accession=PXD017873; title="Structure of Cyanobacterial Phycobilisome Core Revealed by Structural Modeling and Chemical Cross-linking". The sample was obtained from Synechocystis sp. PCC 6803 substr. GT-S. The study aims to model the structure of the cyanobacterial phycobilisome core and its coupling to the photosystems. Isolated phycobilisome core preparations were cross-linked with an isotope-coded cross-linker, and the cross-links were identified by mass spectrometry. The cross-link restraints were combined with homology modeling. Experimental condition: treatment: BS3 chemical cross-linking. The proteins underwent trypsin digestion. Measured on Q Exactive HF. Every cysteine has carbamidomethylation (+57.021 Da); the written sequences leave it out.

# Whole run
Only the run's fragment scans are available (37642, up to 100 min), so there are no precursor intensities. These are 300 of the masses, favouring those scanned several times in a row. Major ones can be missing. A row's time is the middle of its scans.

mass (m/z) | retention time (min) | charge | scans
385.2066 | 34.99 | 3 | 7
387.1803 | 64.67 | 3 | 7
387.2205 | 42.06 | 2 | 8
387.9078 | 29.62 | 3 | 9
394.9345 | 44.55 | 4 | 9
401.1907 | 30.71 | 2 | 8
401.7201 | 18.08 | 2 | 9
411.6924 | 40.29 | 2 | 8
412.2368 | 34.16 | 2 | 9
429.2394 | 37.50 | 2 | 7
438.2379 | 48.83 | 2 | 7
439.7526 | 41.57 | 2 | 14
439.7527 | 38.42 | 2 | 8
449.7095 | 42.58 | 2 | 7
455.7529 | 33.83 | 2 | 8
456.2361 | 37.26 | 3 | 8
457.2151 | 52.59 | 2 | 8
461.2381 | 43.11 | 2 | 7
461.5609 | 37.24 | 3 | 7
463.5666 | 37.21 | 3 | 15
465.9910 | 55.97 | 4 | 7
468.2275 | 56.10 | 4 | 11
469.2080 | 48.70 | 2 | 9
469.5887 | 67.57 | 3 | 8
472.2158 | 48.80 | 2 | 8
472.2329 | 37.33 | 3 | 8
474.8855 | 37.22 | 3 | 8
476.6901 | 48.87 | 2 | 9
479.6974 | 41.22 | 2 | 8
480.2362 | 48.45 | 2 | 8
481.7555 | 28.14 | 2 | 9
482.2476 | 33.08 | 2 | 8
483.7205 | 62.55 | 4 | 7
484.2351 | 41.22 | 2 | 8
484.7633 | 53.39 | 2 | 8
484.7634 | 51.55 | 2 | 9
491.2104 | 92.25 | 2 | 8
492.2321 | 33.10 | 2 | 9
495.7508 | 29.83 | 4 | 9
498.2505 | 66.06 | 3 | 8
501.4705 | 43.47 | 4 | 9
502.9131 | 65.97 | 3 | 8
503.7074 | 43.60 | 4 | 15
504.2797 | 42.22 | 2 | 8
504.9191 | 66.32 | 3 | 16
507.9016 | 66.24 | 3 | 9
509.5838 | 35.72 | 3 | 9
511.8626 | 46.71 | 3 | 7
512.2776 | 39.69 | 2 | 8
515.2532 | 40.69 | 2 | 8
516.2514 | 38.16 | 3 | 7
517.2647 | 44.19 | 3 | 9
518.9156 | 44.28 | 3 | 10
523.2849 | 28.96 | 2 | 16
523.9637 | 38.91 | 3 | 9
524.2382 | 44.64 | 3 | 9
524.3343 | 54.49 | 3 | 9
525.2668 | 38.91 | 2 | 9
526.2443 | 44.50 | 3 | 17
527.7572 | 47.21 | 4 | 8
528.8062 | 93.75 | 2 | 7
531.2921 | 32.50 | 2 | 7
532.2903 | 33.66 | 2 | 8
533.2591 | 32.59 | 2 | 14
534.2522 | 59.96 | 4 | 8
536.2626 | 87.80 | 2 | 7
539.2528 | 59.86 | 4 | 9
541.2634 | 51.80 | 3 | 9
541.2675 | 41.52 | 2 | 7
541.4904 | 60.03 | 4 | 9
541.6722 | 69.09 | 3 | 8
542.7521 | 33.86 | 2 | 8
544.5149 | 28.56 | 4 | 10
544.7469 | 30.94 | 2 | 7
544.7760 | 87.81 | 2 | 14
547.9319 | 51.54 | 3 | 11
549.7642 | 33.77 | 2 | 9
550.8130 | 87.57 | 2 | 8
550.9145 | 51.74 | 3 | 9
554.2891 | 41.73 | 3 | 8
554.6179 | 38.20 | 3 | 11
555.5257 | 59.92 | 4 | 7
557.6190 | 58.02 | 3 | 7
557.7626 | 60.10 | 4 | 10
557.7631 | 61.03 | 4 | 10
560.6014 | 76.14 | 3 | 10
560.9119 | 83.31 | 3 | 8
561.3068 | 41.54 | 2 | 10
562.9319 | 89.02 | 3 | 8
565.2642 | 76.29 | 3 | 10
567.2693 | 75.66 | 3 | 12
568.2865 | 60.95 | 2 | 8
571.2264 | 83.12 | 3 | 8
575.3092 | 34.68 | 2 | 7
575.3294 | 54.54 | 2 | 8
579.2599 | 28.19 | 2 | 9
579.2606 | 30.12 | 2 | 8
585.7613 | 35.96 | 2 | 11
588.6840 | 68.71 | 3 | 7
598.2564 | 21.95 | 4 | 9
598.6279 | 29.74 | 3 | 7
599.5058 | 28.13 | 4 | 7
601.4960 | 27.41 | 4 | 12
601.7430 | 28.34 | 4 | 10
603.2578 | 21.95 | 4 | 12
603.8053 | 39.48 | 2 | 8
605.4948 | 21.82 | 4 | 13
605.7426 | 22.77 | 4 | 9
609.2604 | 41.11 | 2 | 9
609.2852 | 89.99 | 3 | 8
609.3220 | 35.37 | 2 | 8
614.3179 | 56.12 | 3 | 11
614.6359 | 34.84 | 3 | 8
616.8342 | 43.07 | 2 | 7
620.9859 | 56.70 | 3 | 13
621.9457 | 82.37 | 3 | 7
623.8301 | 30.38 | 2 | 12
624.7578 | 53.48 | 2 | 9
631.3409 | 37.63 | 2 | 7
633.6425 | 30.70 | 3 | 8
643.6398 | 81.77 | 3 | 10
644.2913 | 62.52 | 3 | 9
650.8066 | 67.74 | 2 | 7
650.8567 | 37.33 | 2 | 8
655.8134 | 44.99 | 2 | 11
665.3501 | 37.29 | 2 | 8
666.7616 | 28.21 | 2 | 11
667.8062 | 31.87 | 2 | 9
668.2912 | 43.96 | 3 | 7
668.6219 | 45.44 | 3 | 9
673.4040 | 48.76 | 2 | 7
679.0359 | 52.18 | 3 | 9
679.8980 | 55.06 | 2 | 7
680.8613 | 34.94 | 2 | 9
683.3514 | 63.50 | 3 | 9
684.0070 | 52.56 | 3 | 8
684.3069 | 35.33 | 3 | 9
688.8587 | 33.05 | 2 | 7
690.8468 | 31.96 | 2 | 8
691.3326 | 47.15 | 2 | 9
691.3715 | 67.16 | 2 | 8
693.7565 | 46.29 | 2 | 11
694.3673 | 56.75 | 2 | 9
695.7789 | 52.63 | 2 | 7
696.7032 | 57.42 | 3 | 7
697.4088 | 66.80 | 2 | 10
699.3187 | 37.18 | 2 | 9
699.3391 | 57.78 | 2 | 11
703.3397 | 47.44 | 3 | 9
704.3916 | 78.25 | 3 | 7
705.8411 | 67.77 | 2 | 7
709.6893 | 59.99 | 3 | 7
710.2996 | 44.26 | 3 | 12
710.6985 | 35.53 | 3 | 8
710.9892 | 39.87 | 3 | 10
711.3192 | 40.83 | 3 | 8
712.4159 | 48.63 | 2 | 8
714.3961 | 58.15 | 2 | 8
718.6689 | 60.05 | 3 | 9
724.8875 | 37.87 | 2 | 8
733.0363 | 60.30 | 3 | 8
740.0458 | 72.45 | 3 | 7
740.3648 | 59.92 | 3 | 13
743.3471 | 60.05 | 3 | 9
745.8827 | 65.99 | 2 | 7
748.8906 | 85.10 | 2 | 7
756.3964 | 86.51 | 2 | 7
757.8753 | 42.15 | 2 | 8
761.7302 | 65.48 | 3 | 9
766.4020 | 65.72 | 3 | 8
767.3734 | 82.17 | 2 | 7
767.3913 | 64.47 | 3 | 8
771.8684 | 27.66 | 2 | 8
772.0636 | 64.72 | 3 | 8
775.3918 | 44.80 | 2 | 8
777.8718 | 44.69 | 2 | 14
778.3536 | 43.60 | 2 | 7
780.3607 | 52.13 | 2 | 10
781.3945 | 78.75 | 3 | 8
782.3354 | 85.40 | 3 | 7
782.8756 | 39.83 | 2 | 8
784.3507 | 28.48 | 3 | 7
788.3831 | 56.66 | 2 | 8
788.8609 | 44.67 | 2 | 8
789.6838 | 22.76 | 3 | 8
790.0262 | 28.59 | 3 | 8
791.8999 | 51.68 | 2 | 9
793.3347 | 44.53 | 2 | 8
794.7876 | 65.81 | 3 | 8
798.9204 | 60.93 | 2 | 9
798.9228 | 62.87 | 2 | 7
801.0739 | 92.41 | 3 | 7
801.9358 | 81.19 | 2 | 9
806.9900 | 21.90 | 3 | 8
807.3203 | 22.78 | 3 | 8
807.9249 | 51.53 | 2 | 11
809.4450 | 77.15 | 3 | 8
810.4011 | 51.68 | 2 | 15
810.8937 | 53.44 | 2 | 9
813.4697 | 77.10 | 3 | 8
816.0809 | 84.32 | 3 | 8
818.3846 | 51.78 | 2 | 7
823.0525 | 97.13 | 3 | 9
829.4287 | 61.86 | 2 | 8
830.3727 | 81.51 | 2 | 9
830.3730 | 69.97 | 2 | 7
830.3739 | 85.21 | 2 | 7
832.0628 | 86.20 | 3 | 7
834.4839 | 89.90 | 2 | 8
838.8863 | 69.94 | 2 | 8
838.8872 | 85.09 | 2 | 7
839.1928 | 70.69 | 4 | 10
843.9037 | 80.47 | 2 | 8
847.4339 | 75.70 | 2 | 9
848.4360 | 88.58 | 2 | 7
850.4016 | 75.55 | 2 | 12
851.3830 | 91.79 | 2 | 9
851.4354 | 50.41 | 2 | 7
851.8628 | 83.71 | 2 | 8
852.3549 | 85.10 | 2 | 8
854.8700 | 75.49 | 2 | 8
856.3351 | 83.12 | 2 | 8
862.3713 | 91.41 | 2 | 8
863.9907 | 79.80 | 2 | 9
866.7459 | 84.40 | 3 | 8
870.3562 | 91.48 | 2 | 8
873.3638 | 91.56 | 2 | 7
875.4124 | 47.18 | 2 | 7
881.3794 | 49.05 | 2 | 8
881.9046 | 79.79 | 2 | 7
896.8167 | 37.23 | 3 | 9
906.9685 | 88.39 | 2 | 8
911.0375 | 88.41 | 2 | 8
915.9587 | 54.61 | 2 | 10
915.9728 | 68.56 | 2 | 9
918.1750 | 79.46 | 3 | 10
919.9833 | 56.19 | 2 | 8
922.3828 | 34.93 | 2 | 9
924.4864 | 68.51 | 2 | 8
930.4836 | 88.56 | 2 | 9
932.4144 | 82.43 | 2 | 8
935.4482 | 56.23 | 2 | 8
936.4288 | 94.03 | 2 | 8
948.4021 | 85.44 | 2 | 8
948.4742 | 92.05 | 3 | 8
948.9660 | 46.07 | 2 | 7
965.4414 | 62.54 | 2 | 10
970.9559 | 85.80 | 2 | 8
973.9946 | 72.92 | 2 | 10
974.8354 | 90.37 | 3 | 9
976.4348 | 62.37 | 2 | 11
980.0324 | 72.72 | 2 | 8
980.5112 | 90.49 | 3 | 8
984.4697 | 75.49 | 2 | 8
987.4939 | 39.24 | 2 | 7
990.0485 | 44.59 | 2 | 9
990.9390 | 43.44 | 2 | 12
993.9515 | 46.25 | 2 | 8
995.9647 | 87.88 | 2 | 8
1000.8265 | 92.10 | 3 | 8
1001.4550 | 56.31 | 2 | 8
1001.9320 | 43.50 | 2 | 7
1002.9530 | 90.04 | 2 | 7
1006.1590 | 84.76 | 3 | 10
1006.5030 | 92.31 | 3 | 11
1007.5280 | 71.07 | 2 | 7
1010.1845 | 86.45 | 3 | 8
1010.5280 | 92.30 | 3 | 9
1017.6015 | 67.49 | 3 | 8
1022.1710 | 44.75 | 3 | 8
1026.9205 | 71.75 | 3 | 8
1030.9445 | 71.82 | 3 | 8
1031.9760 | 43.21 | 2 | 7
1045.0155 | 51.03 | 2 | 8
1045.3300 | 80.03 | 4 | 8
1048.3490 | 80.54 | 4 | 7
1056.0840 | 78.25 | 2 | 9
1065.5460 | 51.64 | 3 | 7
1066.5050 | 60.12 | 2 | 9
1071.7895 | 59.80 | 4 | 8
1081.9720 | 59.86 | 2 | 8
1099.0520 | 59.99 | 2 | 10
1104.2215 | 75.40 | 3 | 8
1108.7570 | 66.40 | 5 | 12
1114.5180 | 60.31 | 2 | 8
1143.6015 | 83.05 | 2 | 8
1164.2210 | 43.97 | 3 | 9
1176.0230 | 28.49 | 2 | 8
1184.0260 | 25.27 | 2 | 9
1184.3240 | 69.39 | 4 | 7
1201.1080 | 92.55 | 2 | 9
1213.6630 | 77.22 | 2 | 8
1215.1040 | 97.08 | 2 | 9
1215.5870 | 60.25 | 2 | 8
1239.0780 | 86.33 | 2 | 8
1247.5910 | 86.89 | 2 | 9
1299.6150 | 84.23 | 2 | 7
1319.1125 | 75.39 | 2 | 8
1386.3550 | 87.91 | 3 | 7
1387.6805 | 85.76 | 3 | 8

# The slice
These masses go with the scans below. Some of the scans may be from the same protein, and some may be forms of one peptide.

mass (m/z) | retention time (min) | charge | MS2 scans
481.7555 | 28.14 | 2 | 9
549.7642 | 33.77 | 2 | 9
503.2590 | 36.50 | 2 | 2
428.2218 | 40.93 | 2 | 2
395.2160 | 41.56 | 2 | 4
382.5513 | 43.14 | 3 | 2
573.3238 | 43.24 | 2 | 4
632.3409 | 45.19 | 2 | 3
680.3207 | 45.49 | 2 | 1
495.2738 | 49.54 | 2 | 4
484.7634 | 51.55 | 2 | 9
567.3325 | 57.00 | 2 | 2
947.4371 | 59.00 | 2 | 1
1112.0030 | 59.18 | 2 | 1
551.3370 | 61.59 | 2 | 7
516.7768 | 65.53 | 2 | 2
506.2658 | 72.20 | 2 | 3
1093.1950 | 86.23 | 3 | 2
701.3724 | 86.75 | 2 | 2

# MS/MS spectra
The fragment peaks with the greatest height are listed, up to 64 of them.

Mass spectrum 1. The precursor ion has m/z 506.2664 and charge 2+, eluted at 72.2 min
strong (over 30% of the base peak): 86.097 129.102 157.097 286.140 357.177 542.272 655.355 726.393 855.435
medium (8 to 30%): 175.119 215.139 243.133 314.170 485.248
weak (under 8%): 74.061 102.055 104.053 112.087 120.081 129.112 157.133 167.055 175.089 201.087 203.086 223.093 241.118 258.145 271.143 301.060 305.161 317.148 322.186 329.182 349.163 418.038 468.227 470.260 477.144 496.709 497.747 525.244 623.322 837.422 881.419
Peptide call: (+43.01)-LEAIGYFR (confidence 0.90)
From: Photosystem I-associated linker protein CpcL (cpcL, P74625)
Fragment assignments: 86.097 -> Imm-L/I | 102.055 -> Imm-E | 112.087 -> Imm-R-NH3 | 120.081 -> Imm-F | 129.102 -> a1 | 129.112 -> Imm-R | 157.097 -> b1 | 175.119 -> y1 | 201.087 -> int EA | 258.145 -> a2 | 286.140 -> b2 | 305.161 -> y2-NH3 | 314.170 -> int EAI | 322.186 -> y2 | 329.182 -> a3 | 357.177 -> b3 | 468.227 -> y3-NH3 | 470.260 -> b4 | 485.248 -> y3 | 525.244 -> y4-NH3 | 542.272 -> y4 | 655.355 -> y5 | 726.393 -> y6 | 855.435 -> y7

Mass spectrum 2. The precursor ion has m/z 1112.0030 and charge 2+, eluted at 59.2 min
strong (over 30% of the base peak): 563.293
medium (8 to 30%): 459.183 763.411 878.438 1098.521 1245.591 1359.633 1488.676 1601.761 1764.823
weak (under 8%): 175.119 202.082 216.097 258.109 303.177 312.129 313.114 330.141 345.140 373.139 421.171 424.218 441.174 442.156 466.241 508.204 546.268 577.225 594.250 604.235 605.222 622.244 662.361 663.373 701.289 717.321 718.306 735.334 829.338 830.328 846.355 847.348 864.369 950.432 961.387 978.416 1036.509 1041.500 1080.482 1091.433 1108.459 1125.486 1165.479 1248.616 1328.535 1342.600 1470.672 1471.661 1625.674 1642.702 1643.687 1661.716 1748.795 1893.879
Peptide call: NSQEYLENFGYDTVPYQR (confidence 0.99)
From: Photosystem I-associated linker protein CpcL (cpcL, P74625)
Fragment assignments: 175.119 -> y1 | 202.082 -> b2 | 216.097 -> int SQ | 258.109 -> int QE | 303.177 -> y2 | 312.129 -> b3-H2O | 313.114 -> b3-NH3 | 330.141 -> b3 | 345.140 -> int SQE | 421.171 -> int QEY | 441.174 -> b4-H2O | 442.156 -> b4-NH3 | 459.183 -> b4 | 466.241 -> y3 | 508.204 -> int SQEY | 546.268 -> y4-NH3 | 563.293 -> y4 | 594.250 -> a5 | 604.235 -> b5-H2O | 605.222 -> b5-NH3 | 622.244 -> b5 | 662.361 -> y5 | 717.321 -> b6-H2O | 718.306 -> b6-NH3 | 735.334 -> b6 | 763.411 -> y6 | 846.355 -> b7-H2O | 847.348 -> b7-NH3 | 864.369 -> b7 | 878.438 -> y7 | 961.387 -> b8-NH3 | 978.416 -> b8 | 1041.500 -> y8 | 1098.521 -> y9 | 1108.459 -> b9-NH3 | 1125.486 -> b9 | 1165.479 -> b10-NH3 | 1245.591 -> y10 | 1328.535 -> b11-NH3 | 1342.600 -> y11-NH3 | 1359.633 -> y11 | 1470.672 -> y12-H2O | 1471.661 -> y12-NH3 | 1488.676 -> y12 | 1601.761 -> y13 | 1642.702 -> b14-H2O | 1643.687 -> b14-NH3 | 1764.823 -> y14 | 1893.879 -> y15

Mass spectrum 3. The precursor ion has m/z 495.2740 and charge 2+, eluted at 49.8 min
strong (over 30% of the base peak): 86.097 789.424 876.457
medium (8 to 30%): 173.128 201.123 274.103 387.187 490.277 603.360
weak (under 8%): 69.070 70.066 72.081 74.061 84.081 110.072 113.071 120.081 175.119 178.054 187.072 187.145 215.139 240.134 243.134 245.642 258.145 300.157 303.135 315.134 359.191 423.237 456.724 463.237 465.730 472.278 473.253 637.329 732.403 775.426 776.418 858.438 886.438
Peptide call: ISGELPFAR (confidence 0.99)
From: Photosystem I-associated linker protein CpcL (cpcL, P74625)
Fragment assignments: 70.066 -> Imm-P | 86.097 -> Imm-L/I | 120.081 -> Imm-F | 173.128 -> a2 | 175.119 -> y1 | 187.072 -> int GE | 201.123 -> b2 | 215.139 -> int EL-CO | 240.134 -> b3-H2O | 243.134 -> int EL | 245.642 -> y4++ | 258.145 -> b3 | 274.103 -> int SGE | 300.157 -> int GEL | 359.191 -> a4 | 387.187 -> b4 | 473.253 -> y4-NH3 | 490.277 -> y4 | 603.360 -> y5 | 732.403 -> y6 | 789.424 -> y7 | 858.438 -> y8-H2O | 876.457 -> y8

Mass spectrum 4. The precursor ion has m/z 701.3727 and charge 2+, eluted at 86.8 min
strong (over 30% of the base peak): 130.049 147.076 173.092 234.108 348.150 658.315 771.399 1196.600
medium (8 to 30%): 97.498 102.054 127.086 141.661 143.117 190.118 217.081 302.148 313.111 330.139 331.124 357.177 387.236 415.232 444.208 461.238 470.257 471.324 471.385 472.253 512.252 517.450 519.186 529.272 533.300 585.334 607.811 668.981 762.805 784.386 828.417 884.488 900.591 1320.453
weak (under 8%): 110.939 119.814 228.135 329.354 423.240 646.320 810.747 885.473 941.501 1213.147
Peptide call: GLPGFINELLNSQ (confidence 0.99)
From: Photosystem I-associated linker protein CpcL (cpcL, P74625)
Fragment assignments: 102.054 -> Imm-E | 130.049 -> y1-NH3 | 143.117 -> a2 | 147.076 -> y1 | 217.081 -> y2-NH3 | 228.135 -> int IN | 234.108 -> y2 | 302.148 -> int PGF | 330.139 -> y3-H2O | 331.124 -> y3-NH3 | 348.150 -> y3 | 357.177 -> int INE | 415.232 -> int LPGF | 444.208 -> y4-NH3 | 461.238 -> y4 | 470.257 -> int INEL | 472.253 -> b5 | 529.272 -> int PGFIN | 585.334 -> b6 | 658.315 -> int PGFINE | 828.417 -> b8 | 941.501 -> b9

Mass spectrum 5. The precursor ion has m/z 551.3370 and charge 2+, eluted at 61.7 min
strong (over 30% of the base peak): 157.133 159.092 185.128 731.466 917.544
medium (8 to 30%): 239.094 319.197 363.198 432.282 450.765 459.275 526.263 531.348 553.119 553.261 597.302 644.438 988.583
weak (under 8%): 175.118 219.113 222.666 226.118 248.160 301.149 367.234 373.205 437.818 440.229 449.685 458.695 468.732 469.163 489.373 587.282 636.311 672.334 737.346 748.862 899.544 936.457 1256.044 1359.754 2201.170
Peptide call: IAWSIVIATK (confidence 0.99)
From: Photosystem I-associated linker protein CpcL (cpcL, P74625)
Fragment assignments: 157.133 -> a2 | 159.092 -> Imm-W | 185.128 -> b2 | 248.160 -> y2 | 319.197 -> y3 | 432.282 -> y4 | 440.229 -> b4-H2O | 450.765 -> y8-NH3++ | 459.275 -> y8++ | 531.348 -> y5 | 644.438 -> y6 | 731.466 -> y7 | 917.544 -> y8 | 988.583 -> y9

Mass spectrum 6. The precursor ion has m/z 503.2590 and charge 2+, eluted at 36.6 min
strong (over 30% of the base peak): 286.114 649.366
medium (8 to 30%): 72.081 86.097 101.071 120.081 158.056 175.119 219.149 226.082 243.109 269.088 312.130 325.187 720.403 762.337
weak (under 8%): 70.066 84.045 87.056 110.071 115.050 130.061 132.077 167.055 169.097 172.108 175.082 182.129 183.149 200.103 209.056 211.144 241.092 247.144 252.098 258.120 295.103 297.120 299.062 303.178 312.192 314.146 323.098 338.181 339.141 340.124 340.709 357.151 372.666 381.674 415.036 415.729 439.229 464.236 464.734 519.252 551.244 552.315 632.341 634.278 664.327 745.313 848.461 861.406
Peptide call: (+43.01)-NQAPLTYR (confidence 0.80)
From: Photosystem I-associated linker protein CpcL (cpcL, P74625), if the peptide is right
Fragment assignments: 70.066 -> Imm-P | 84.045 -> Imm-Q-NH3 | 86.097 -> Imm-L/I | 87.056 -> Imm-N | 101.071 -> Imm-Q | 130.061 -> a1 | 158.056 -> b1 | 169.097 -> int AP | 172.108 -> int QA-CO | 175.119 -> y1 | 183.149 -> int PL-CO | 200.103 -> int QA | 211.144 -> int PL | 258.120 -> a2 | 269.088 -> b2-NH3 | 286.114 -> b2 | 312.192 -> int PLT | 325.187 -> y5++ | 338.181 -> y2 | 339.141 -> b3-H2O | 340.124 -> b3-NH3 | 357.151 -> b3 | 415.729 -> y7-H2O++ | 439.229 -> y3 | 552.315 -> y4 | 632.341 -> y5-NH3 | 649.366 -> y5 | 720.403 -> y6 | 848.461 -> y7

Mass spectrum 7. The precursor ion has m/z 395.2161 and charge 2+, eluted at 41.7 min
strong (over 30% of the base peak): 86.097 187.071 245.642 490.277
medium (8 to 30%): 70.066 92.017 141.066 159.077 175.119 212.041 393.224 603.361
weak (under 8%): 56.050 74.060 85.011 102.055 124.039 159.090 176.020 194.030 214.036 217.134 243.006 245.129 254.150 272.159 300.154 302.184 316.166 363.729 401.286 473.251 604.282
Compared with scan 3, this peptide measures about 200.12 Da lighter. Recurring here: scan 3's y1, y4, y4++ and y5. Moved by the same mass: scan 3's b4 to 187.071 (b2 here).
Peptide call: GELPFAR (confidence 0.90)
From: Photosystem I-associated linker protein CpcL (cpcL, P74625)
Fragment assignments: 70.066 -> Imm-P | 86.097 -> Imm-L/I | 102.055 -> Imm-E | 159.077 -> a2 | 175.119 -> y1 | 187.071 -> b2 | 217.134 -> int PF-CO | 245.129 -> int PF | 245.642 -> y4++ | 272.159 -> a3 | 300.154 -> b3 | 302.184 -> y5++ | 316.166 -> int PFA | 393.224 -> y3 | 473.251 -> y4-NH3 | 490.277 -> y4 | 603.361 -> y5

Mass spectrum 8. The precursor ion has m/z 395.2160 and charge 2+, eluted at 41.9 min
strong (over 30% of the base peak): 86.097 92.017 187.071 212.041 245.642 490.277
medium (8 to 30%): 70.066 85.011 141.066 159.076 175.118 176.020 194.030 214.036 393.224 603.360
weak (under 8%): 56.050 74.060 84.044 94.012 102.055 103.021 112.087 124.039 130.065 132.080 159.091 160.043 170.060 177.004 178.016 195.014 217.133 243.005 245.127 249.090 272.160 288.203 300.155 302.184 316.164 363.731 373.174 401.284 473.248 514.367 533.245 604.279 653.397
Same precursor as scan 7 and at about the same time. The peaks in common include scan 7's b2, b3, y1, y3, y4, y4++, y5 and y5++.
Peptide call: GELPFAR (confidence 0.85)
From: Photosystem I-associated linker protein CpcL (cpcL, P74625)
Fragment assignments: 70.066 -> Imm-P | 84.044 -> Imm-E-H2O | 86.097 -> Imm-L/I | 102.055 -> Imm-E | 112.087 -> Imm-R-NH3 | 159.076 -> a2 | 175.118 -> y1 | 187.071 -> b2 | 217.133 -> int PF-CO | 245.127 -> int PF | 245.642 -> y4++ | 272.160 -> a3 | 300.155 -> b3 | 302.184 -> y5++ | 316.164 -> int PFA | 393.224 -> y3 | 473.248 -> y4-NH3 | 490.277 -> y4 | 603.360 -> y5

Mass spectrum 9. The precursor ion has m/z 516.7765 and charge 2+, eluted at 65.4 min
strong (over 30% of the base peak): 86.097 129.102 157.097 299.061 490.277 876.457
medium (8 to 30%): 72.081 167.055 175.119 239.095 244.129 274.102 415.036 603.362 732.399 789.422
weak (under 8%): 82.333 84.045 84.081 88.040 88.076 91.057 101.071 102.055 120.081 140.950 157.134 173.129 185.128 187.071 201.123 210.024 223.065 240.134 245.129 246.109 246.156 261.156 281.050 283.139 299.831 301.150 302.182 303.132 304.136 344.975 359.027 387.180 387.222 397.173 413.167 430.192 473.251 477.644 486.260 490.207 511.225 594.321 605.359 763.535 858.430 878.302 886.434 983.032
Relative to scan 3, the neutral mass is about 43.01 Da heavier. The peaks in common include scan 3's y1, y4, y5, y6, y7 and y8. Moved by the same mass: scan 3's b2 to 244.129, b3 to 301.150, b4 to 430.192.
Peptide call: (+43.01)-ISGELPFAR (confidence 0.85)
From: Photosystem I-associated linker protein CpcL (cpcL, P74625)
Fragment assignments: 84.045 -> Imm-E-H2O | 86.097 -> Imm-L/I | 102.055 -> Imm-E | 120.081 -> Imm-F | 129.102 -> a1 | 157.097 -> b1 | 175.119 -> y1 | 187.071 -> int GE | 244.129 -> b2 | 245.129 -> int PF | 246.156 -> y2 | 274.102 -> int SGE | 283.139 -> b3-H2O | 301.150 -> b3 | 302.182 -> y5++ | 430.192 -> b4 | 473.251 -> y4-NH3 | 490.277 -> y4 | 603.362 -> y5 | 732.399 -> y6 | 789.422 -> y7 | 858.430 -> b8 | 876.457 -> y8

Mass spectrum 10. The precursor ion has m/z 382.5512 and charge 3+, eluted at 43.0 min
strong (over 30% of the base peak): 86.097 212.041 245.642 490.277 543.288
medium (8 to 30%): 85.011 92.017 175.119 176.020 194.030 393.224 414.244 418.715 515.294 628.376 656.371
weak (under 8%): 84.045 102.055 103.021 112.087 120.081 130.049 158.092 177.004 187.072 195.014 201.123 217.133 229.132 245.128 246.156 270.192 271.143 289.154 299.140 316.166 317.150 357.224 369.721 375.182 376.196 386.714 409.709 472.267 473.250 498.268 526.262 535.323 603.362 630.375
Relative to scan 3, this peptide measures about 156.10 Da heavier. The peaks in common include scan 3's y1, y4, y4++ and y5. Shifted by that mass: that scan's b2 to 357.224 (b3 here), b3 to 414.244 (b4 here), b4 to 543.288 (b5 here).
Peptide call: RISGELPFAR (confidence 0.99)
From: Photosystem I-associated linker protein CpcL (cpcL, P74625)
Fragment assignments: 84.045 -> Imm-E-H2O | 86.097 -> Imm-L/I | 102.055 -> Imm-E | 112.087 -> Imm-R-NH3 | 120.081 -> Imm-F | 158.092 -> y1-NH3 | 175.119 -> y1 | 187.072 -> int GE | 201.123 -> int IS | 217.133 -> int PF-CO | 229.132 -> y2-NH3 | 245.128 -> int PF | 245.642 -> y4++ | 246.156 -> y2 | 270.192 -> b2 | 316.166 -> int PFA | 357.224 -> b3 | 376.196 -> y3-NH3 | 393.224 -> y3 | 414.244 -> b4 | 472.267 -> y4-H2O | 473.250 -> y4-NH3 | 490.277 -> y4 | 515.294 -> a5 | 526.262 -> b5-NH3 | 543.288 -> b5 | 603.362 -> y5 | 628.376 -> a6 | 656.371 -> b6

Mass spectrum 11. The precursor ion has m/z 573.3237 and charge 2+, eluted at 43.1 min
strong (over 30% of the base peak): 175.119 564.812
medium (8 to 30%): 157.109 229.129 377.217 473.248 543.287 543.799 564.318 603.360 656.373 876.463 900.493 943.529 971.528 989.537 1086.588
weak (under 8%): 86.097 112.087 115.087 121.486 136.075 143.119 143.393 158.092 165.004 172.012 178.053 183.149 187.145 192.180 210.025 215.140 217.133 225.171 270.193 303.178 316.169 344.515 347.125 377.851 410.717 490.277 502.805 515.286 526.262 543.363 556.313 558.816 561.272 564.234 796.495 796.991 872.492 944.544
The same neutral mass as scan 10, at another charge and at about the same time. The peaks in common include scan 10's b2, b5, b6, y1, y4 and y5.
Peptide call: RISGELPFAR (confidence 0.99)
From: Photosystem I-associated linker protein CpcL (cpcL, P74625)
Fragment assignments: 86.097 -> Imm-L/I | 112.087 -> Imm-R-NH3 | 157.109 -> y1-H2O | 158.092 -> y1-NH3 | 175.119 -> y1 | 229.129 -> y2-NH3 | 270.193 -> b2 | 377.217 -> b7++ | 473.248 -> y4-NH3 | 490.277 -> y4 | 526.262 -> b5-NH3 | 543.287 -> b5 | 564.318 -> precursor-H2O++ | 564.812 -> precursor-NH3++ | 603.360 -> y5 | 656.373 -> b6 | 872.492 -> a8 | 876.463 -> y8 | 900.493 -> b8 | 943.529 -> a9 | 971.528 -> b9 | 989.537 -> y9

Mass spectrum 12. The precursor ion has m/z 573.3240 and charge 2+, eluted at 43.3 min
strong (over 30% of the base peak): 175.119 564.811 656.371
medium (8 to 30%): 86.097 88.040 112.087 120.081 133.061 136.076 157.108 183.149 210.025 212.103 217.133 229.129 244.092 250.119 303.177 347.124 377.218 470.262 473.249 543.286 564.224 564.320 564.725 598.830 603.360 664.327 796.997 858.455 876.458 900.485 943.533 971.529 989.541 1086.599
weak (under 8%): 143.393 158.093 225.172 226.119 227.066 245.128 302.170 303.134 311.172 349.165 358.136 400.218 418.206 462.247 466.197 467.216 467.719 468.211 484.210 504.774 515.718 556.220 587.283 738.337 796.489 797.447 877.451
Same precursor as scan 11 and at about the same time. Shared peaks include scan 11's b6, b7++, b8, b9, y1, y5, y8 and y9.
Peptide call: RISGELPFAR (confidence 0.99)
From: Photosystem I-associated linker protein CpcL (cpcL, P74625)
Fragment assignments: 86.097 -> Imm-L/I | 112.087 -> Imm-R-NH3 | 120.081 -> Imm-F | 157.108 -> y1-H2O | 158.093 -> y1-NH3 | 175.119 -> y1 | 217.133 -> int PF-CO | 229.129 -> y2-NH3 | 245.128 -> int PF | 377.218 -> b7++ | 473.249 -> y4-NH3 | 543.286 -> b5 | 564.320 -> precursor-H2O++ | 564.811 -> precursor-NH3++ | 603.360 -> y5 | 656.371 -> b6 | 876.458 -> y8 | 900.485 -> b8 | 943.533 -> a9 | 971.529 -> b9 | 989.541 -> y9

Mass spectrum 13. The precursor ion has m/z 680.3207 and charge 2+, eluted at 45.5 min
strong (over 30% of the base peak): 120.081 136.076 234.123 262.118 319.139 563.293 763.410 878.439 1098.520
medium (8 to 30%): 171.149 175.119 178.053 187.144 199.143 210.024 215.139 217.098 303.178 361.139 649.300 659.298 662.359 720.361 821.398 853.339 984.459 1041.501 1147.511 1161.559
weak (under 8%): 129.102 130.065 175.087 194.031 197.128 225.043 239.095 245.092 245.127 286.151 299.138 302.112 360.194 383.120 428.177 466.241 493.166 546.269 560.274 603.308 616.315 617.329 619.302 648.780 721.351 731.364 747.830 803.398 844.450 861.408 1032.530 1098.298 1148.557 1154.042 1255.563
Relative to scan 2, this peptide measures about 863.36 Da lighter. Shared peaks include scan 2's y2, y3, y4, y5, y6, y7, y8 and y9. Shifted by that mass: that scan's b9 to 262.118 (b2 here).
Peptide call: NFGYDTVPYQR (confidence 0.99)
From: Photosystem I-associated linker protein CpcL (cpcL, P74625) (or a close relative)
Fragment assignments: 120.081 -> Imm-F | 136.076 -> Imm-Y | 175.119 -> y1 | 197.128 -> int VP | 234.123 -> a2 | 245.092 -> b2-NH3 | 262.118 -> b2 | 286.151 -> y2-NH3 | 302.112 -> b3-NH3 | 303.178 -> y2 | 319.139 -> b3 | 360.194 -> int VPY | 466.241 -> y3 | 546.269 -> y4-NH3 | 563.293 -> y4 | 662.359 -> y5 | 763.410 -> y6 | 861.408 -> y7-NH3 | 878.439 -> y7 | 1041.501 -> y8 | 1098.520 -> y9

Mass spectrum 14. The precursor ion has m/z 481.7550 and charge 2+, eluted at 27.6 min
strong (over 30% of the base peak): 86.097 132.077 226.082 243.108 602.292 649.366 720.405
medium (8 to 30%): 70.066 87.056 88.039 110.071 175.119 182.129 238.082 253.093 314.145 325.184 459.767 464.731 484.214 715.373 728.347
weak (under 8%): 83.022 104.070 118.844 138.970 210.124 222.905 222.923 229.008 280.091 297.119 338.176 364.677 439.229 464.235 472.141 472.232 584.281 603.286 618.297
Peptide call: NQAPLTYR (confidence 0.99)
From: Photosystem I-associated linker protein CpcL (cpcL, P74625)
Fragment assignments: 70.066 -> Imm-P | 86.097 -> Imm-L/I | 87.056 -> a1 | 175.119 -> y1 | 226.082 -> b2-NH3 | 243.108 -> b2 | 297.119 -> b3-NH3 | 314.145 -> b3 | 325.184 -> y5++ | 439.229 -> y3 | 649.366 -> y5 | 720.405 -> y6

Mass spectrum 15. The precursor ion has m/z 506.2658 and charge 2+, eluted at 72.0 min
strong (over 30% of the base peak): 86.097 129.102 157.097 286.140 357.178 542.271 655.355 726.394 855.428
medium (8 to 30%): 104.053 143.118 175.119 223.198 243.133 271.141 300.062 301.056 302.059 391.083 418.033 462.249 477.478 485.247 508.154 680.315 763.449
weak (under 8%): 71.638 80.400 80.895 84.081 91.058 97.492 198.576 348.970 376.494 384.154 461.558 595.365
The same precursor as scan 1 and at about the same time. Recurring here: that scan's b2, b3, y1, y3, y4, y5, y6 and y7.
Peptide call: (+43.01)-LEAIGYFR (confidence 0.90)
From: Photosystem I-associated linker protein CpcL (cpcL, P74625)
Fragment assignments: 86.097 -> Imm-L/I | 129.102 -> a1 | 157.097 -> b1 | 175.119 -> y1 | 286.140 -> b2 | 357.178 -> b3 | 485.247 -> y3 | 542.271 -> y4 | 655.355 -> y5 | 726.394 -> y6 | 855.428 -> y7

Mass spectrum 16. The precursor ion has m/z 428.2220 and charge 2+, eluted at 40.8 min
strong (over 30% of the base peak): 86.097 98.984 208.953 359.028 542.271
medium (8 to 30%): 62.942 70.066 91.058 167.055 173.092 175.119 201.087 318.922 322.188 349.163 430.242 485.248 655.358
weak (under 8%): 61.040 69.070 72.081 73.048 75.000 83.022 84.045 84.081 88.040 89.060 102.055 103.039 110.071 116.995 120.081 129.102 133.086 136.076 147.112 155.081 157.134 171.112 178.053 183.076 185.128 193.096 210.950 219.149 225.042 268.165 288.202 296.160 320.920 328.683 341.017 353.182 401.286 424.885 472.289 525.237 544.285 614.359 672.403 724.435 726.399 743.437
Compared with scan 15, the neutral mass is about 156.09 Da lighter. The peaks in common include scan 15's y1, y3, y4, y5 and y6. Moved by the same mass: that scan's b3 to 201.087 (b2 here).
Peptide call: EAIGYFR (confidence 0.99)
From: Photosystem I-associated linker protein CpcL (cpcL, P74625)
Fragment assignments: 84.045 -> Imm-E-H2O | 86.097 -> Imm-L/I | 102.055 -> a1 | 120.081 -> Imm-F | 136.076 -> Imm-Y | 173.092 -> a2 | 175.119 -> y1 | 183.076 -> b2-H2O | 201.087 -> b2 | 296.160 -> b3-H2O | 322.188 -> y2 | 353.182 -> b4-H2O | 485.248 -> y3 | 542.271 -> y4 | 655.358 -> y5 | 726.399 -> y6

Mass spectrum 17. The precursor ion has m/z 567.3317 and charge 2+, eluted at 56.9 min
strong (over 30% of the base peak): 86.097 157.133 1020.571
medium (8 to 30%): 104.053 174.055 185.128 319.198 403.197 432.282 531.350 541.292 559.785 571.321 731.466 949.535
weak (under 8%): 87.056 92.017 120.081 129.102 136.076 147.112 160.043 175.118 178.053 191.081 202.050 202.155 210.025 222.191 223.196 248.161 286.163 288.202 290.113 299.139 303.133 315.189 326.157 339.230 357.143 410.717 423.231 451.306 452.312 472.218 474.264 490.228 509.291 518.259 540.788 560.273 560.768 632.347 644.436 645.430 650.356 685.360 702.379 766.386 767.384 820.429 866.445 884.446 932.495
Against scan 5, the neutral mass is about 31.99 Da heavier. Shared peaks include scan 5's b2, y2, y3, y4, y5, y6 and y7. Moved by the same mass: scan 5's y8 to 949.535, y9 to 1020.571.
Peptide call: IAW(+31.99)SIVIATK (confidence 0.90)
From: Photosystem I-associated linker protein CpcL (cpcL, P74625)
Fragment assignments: 86.097 -> Imm-L/I | 129.102 -> y1-H2O | 147.112 -> y1 | 157.133 -> a2 | 185.128 -> b2 | 248.161 -> y2 | 290.113 -> int AW(+31.99) | 319.198 -> y3 | 403.197 -> b3 | 432.282 -> y4 | 472.218 -> b4-H2O | 490.228 -> b4 | 518.259 -> int W(+31.99)SIV | 531.350 -> y5 | 644.436 -> y6 | 702.379 -> b6 | 731.466 -> y7 | 949.535 -> y8 | 1020.571 -> y9

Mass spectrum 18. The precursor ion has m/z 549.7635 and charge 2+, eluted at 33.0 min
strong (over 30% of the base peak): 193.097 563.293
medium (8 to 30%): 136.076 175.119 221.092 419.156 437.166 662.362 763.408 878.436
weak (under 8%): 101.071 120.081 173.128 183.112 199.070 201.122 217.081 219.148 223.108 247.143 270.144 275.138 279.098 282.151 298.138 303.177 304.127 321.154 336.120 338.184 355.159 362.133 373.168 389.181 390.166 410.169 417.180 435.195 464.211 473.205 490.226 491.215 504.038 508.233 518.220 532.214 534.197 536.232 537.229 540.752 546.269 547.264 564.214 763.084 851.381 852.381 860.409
Against scan 13, the neutral mass is about 261.11 Da lighter. Shared peaks include that scan's y1, y2, y4, y5, y6 and y7.
Peptide call: GYDTVPYQR (confidence 0.99)
From: Photosystem I-associated linker protein CpcL (cpcL, P74625) (or a close relative)
Fragment assignments: 101.071 -> Imm-Q | 136.076 -> Imm-Y | 173.128 -> int TV-CO | 175.119 -> y1 | 183.112 -> int TV-H2O | 193.097 -> a2 | 199.070 -> int DT-H2O | 201.122 -> int TV | 217.081 -> int DT | 221.092 -> b2 | 279.098 -> int YD | 282.151 -> y4++ | 303.177 -> y2 | 336.120 -> b3 | 389.181 -> int PYQ | 419.156 -> b4-H2O | 437.166 -> b4 | 518.220 -> b5-H2O | 536.232 -> b5 | 546.269 -> y4-NH3 | 563.293 -> y4 | 662.362 -> y5 | 763.408 -> y6 | 878.436 -> y7

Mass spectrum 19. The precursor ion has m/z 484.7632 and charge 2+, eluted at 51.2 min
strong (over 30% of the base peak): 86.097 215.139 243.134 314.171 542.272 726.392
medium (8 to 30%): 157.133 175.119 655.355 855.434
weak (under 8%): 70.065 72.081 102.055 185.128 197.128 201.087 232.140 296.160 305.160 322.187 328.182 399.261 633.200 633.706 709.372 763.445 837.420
Against scan 15, the neutral mass is about 43.01 Da lighter. The peaks in common include scan 15's y1, y4, y5, y6 and y7. Shifted by that mass: that scan's b2 to 243.134, b3 to 314.171.
Peptide call: LEAIGYFR (confidence 0.99)
From: Photosystem I-associated linker protein CpcL (cpcL, P74625)
Fragment assignments: 86.097 -> Imm-L/I | 102.055 -> Imm-E | 157.133 -> int AI-CO | 175.119 -> y1 | 185.128 -> int AI | 201.087 -> int EA | 215.139 -> a2 | 243.134 -> b2 | 296.160 -> b3-H2O | 305.160 -> y2-NH3 | 314.171 -> b3 | 322.187 -> y2 | 328.182 -> y5++ | 542.272 -> y4 | 655.355 -> y5 | 709.372 -> y6-NH3 | 726.392 -> y6 | 837.420 -> y7-H2O | 855.434 -> y7

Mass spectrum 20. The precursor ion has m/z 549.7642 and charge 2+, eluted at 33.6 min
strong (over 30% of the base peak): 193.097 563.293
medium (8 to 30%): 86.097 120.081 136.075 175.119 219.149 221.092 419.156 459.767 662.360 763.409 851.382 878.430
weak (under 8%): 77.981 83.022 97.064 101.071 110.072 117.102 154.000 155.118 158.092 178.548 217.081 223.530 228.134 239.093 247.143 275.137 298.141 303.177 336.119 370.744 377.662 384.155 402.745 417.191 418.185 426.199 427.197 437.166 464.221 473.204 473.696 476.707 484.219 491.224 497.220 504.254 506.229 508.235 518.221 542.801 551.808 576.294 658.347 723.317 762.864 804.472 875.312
Same precursor as scan 18. The peaks in common include that scan's b3, b4, y1, y2, y4, y5, y6 and y7.
Peptide call: GYDTVPYQR (confidence 0.99)
From: Photosystem I-associated linker protein CpcL (cpcL, P74625) (or a close relative)
Fragment assignments: 101.071 -> Imm-Q | 136.075 -> Imm-Y | 158.092 -> y1-NH3 | 175.119 -> y1 | 193.097 -> a2 | 217.081 -> int DT | 221.092 -> b2 | 303.177 -> y2 | 336.119 -> b3 | 419.156 -> b4-H2O | 437.166 -> b4 | 518.221 -> b5-H2O | 563.293 -> y4 | 662.360 -> y5 | 763.409 -> y6 | 878.430 -> y7

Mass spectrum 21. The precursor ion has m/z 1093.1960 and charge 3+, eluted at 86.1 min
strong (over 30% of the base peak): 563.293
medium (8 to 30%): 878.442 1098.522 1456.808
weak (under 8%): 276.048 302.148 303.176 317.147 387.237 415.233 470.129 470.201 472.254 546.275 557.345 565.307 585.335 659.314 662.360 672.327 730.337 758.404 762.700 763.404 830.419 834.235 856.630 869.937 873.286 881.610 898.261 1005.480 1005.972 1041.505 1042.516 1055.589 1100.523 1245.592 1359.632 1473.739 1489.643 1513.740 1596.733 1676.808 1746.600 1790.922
Against scan 2, this peptide measures about 1054.57 Da heavier. The peaks in common include scan 2's y4, y5, y6, y7, y8, y9, y10 and y11. Shifted by that mass: that scan's b4 to 1513.740 (b14 here), b5 to 1676.808 (b15 here).
Peptide call: GLPGFIN(+0.98)ELLNSQEYLENFGYDTVPYQR (confidence 0.65) or GLPGFINELLN(+0.98)SQEYLENFGYDTVPYQR (confidence 0.15) or GLPGFINELLNSQ(+0.98)EYLENFGYDTVPYQR (confidence 0.10)
The fragments leave the site open.
From: Photosystem I-associated linker protein CpcL (cpcL, P74625)
Fragment assignments (best match): 302.148 -> int PGF | 303.176 -> y2 | 415.233 -> int LPGF | 472.254 -> b5 | 546.275 -> y4-NH3 | 557.345 -> a6 | 563.293 -> y4 | 585.335 -> b6 | 662.360 -> y5 | 763.404 -> y6 | 878.442 -> y7 | 1041.505 -> y8 | 1042.516 -> y8 isotope | 1055.589 -> b10 | 1098.522 -> y9 | 1245.592 -> y10 | 1359.632 -> y11 | 1513.740 -> b14 | 1676.808 -> b15

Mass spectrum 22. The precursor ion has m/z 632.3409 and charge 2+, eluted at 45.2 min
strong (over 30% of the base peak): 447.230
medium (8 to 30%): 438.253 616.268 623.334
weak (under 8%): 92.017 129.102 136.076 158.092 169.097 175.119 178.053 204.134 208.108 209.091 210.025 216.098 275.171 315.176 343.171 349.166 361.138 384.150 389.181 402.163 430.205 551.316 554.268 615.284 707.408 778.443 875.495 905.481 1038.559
Peptide call: QPYPAGVYLAGK (confidence 0.99)
From: Photosystem I-associated linker protein CpcL (cpcL, P74625)
Fragment assignments: 129.102 -> y1-H2O | 136.076 -> Imm-Y | 204.134 -> y2 | 208.108 -> b2-H2O | 209.091 -> b2-NH3 | 275.171 -> y3 | 389.181 -> b3 | 438.253 -> y9++ | 551.316 -> y5 | 623.334 -> precursor-H2O++ | 707.408 -> y7 | 778.443 -> y8 | 875.495 -> y9 | 1038.559 -> y10

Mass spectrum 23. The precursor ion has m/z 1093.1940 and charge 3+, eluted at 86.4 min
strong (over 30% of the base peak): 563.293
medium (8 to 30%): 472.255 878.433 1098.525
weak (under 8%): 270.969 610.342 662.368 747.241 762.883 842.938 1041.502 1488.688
Peptide call: GLPGFIN(+0.98)ELLNSQEYLENFGYDTVPYQR (confidence 0.35) or GLPGFINELLN(+0.98)SQEYLENFGYDTVPYQR (confidence 0.35) or GLPGFINELLNSQ(+0.98)EYLENFGYDTVPYQR (confidence 0.10) or GLPGFINELLNSQEYLEN(+0.98)FGYDTVPYQR (confidence 0.10)
From: Photosystem I-associated linker protein CpcL (cpcL, P74625)
Fragment assignments (best match): 472.255 -> b5 | 563.293 -> y4 | 662.368 -> y5 | 878.433 -> y7 | 1041.502 -> y8 | 1098.525 -> y9 | 1488.688 -> y12

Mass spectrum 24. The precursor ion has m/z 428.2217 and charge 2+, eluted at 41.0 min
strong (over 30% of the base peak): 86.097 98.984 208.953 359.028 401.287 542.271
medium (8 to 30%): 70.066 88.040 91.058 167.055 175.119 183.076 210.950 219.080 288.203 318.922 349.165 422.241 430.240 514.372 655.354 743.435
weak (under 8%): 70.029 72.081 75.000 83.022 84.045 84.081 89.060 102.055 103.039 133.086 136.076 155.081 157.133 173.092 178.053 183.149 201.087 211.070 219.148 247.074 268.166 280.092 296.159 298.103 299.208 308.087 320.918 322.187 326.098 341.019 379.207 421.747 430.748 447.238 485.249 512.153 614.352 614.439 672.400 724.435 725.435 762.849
The same precursor as scan 16 and at about the same time. Recurring here: scan 16's b2, y1, y2, y3, y4 and y5.
Peptide call: EAIGYFR (confidence 0.98)
From: Photosystem I-associated linker protein CpcL (cpcL, P74625)
Fragment assignments: 84.045 -> Imm-E-H2O | 86.097 -> Imm-L/I | 102.055 -> a1 | 136.076 -> Imm-Y | 173.092 -> a2 | 175.119 -> y1 | 183.076 -> b2-H2O | 201.087 -> b2 | 296.159 -> b3-H2O | 322.187 -> y2 | 485.249 -> y3 | 542.271 -> y4 | 655.354 -> y5

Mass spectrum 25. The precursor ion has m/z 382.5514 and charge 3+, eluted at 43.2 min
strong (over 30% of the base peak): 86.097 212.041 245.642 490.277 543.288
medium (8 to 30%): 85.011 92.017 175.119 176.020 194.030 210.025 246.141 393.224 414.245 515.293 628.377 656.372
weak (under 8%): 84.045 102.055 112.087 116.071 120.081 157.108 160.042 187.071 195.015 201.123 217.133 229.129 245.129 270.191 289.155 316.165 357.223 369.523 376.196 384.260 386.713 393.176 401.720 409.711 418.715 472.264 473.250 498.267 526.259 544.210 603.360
Same neutral mass as scan 11, at another charge and at about the same time. Shared peaks include scan 11's b2, b5, b6, y1, y4 and y5.
Peptide call: RISGELPFAR (confidence 0.99)
From: Photosystem I-associated linker protein CpcL (cpcL, P74625)
Fragment assignments: 84.045 -> Imm-E-H2O | 86.097 -> Imm-L/I | 102.055 -> Imm-E | 112.087 -> Imm-R-NH3 | 120.081 -> Imm-F | 157.108 -> y1-H2O | 175.119 -> y1 | 187.071 -> int GE | 201.123 -> int IS | 217.133 -> int PF-CO | 229.129 -> y2-NH3 | 245.129 -> int PF | 245.642 -> y4++ | 270.191 -> b2 | 316.165 -> int PFA | 357.223 -> b3 | 376.196 -> y3-NH3 | 393.224 -> y3 | 414.245 -> b4 | 472.264 -> y4-H2O | 473.250 -> y4-NH3 | 490.277 -> y4 | 515.293 -> a5 | 526.259 -> b5-NH3 | 543.288 -> b5 | 603.360 -> y5 | 628.377 -> a6 | 656.372 -> b6

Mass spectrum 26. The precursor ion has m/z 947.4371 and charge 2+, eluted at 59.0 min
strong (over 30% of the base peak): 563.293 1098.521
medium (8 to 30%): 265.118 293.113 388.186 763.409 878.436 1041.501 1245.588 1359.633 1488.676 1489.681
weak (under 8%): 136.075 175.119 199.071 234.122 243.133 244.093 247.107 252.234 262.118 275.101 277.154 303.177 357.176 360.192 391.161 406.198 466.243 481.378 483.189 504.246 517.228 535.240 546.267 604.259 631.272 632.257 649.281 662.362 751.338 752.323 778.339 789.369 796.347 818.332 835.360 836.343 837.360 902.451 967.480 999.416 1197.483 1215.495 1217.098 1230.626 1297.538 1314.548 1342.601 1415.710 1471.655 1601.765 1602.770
Against scan 2, this peptide measures about 329.13 Da lighter. Shared peaks include scan 2's y6, y7, y8, y9, y10, y11, y12 and y13. Moved by the same mass: that scan's b5 to 293.113 (b2 here), b6 to 406.198 (b3 here), b7 to 535.240 (b4 here), b8 to 649.281 (b5 here), b9 to 796.347 (b6 here).
Peptide call: EYLENFGYDTVPYQR (confidence 0.99)
From: Photosystem I-associated linker protein CpcL (cpcL, P74625)
Fragment assignments: 136.075 -> Imm-Y | 175.119 -> y1 | 234.122 -> int NF-CO | 243.133 -> int LE | 244.093 -> int EN | 262.118 -> int NF | 265.118 -> a2 | 275.101 -> b2-H2O | 277.154 -> int YL | 293.113 -> b2 | 303.177 -> y2 | 357.176 -> int LEN | 360.192 -> int VPY | 388.186 -> b3-H2O | 391.161 -> int ENF | 406.198 -> b3 | 466.243 -> y3 | 483.189 -> int FGYD | 504.246 -> int LENF | 517.228 -> b4-H2O | 535.240 -> b4 | 546.267 -> y4-NH3 | 563.293 -> y4 | 631.272 -> b5-H2O | 632.257 -> b5-NH3 | 649.281 -> b5 | 662.362 -> y5 | 763.409 -> y6 | 778.339 -> b6-H2O | 796.347 -> b6 | 835.360 -> b7-H2O | 836.343 -> b7-NH3 | 878.436 -> y7 | 999.416 -> b8-NH3 | 1041.501 -> y8 | 1098.521 -> y9 | 1245.588 -> y10 | 1314.548 -> b11-NH3 | 1342.601 -> y11-NH3 | 1359.633 -> y11 | 1471.655 -> y12-NH3 | 1488.676 -> y12 | 1489.681 -> y12 isotope | 1601.765 -> y13 | 1602.770 -> y13 isotope

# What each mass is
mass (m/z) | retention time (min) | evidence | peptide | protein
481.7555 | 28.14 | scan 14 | NQAPLTYR | cpcL
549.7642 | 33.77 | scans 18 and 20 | GYDTVPYQR | cpcL (or a close relative)
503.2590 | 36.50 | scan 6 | (+43.01)-NQAPLTYR (uncertain) | cpcL, if the peptide is right
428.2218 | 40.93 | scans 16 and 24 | EAIGYFR | cpcL
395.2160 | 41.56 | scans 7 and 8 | GELPFAR | cpcL
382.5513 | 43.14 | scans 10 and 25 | RISGELPFAR | cpcL
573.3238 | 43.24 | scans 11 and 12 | RISGELPFAR | cpcL
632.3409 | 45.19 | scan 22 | QPYPAGVYLAGK | cpcL
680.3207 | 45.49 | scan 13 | NFGYDTVPYQR | cpcL (or a close relative)
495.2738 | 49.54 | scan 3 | ISGELPFAR | cpcL
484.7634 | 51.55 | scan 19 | LEAIGYFR | cpcL
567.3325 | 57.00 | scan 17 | IAW(+31.99)SIVIATK | cpcL
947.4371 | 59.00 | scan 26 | EYLENFGYDTVPYQR | cpcL
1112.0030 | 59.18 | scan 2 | NSQEYLENFGYDTVPYQR | cpcL
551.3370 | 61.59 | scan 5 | IAWSIVIATK | cpcL
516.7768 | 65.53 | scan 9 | (+43.01)-ISGELPFAR | cpcL
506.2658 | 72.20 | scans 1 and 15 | (+43.01)-LEAIGYFR | cpcL
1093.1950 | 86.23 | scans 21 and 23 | GLPGFIN(+0.98)ELLNSQEYLENFGYDTVPYQR (site uncertain) | cpcL
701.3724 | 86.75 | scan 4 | GLPGFINELLNSQ | cpcL

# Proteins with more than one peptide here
- Scans 1, 2, 3, 4, 5, 7, 8, 9, 10, 11, 12, 13, 14, 15, 16, 17, 18, 19, 20, 21, 22, 23, 24, 25 and 26: 14 peptides of Photosystem I-associated linker protein CpcL (cpcL, P74625). These scans cover residues 125-162, 169-178, 190-205 and 211-222 of its 249 residues. 2 of the peptides could also come from a close relative. Scan 6 may belong here too.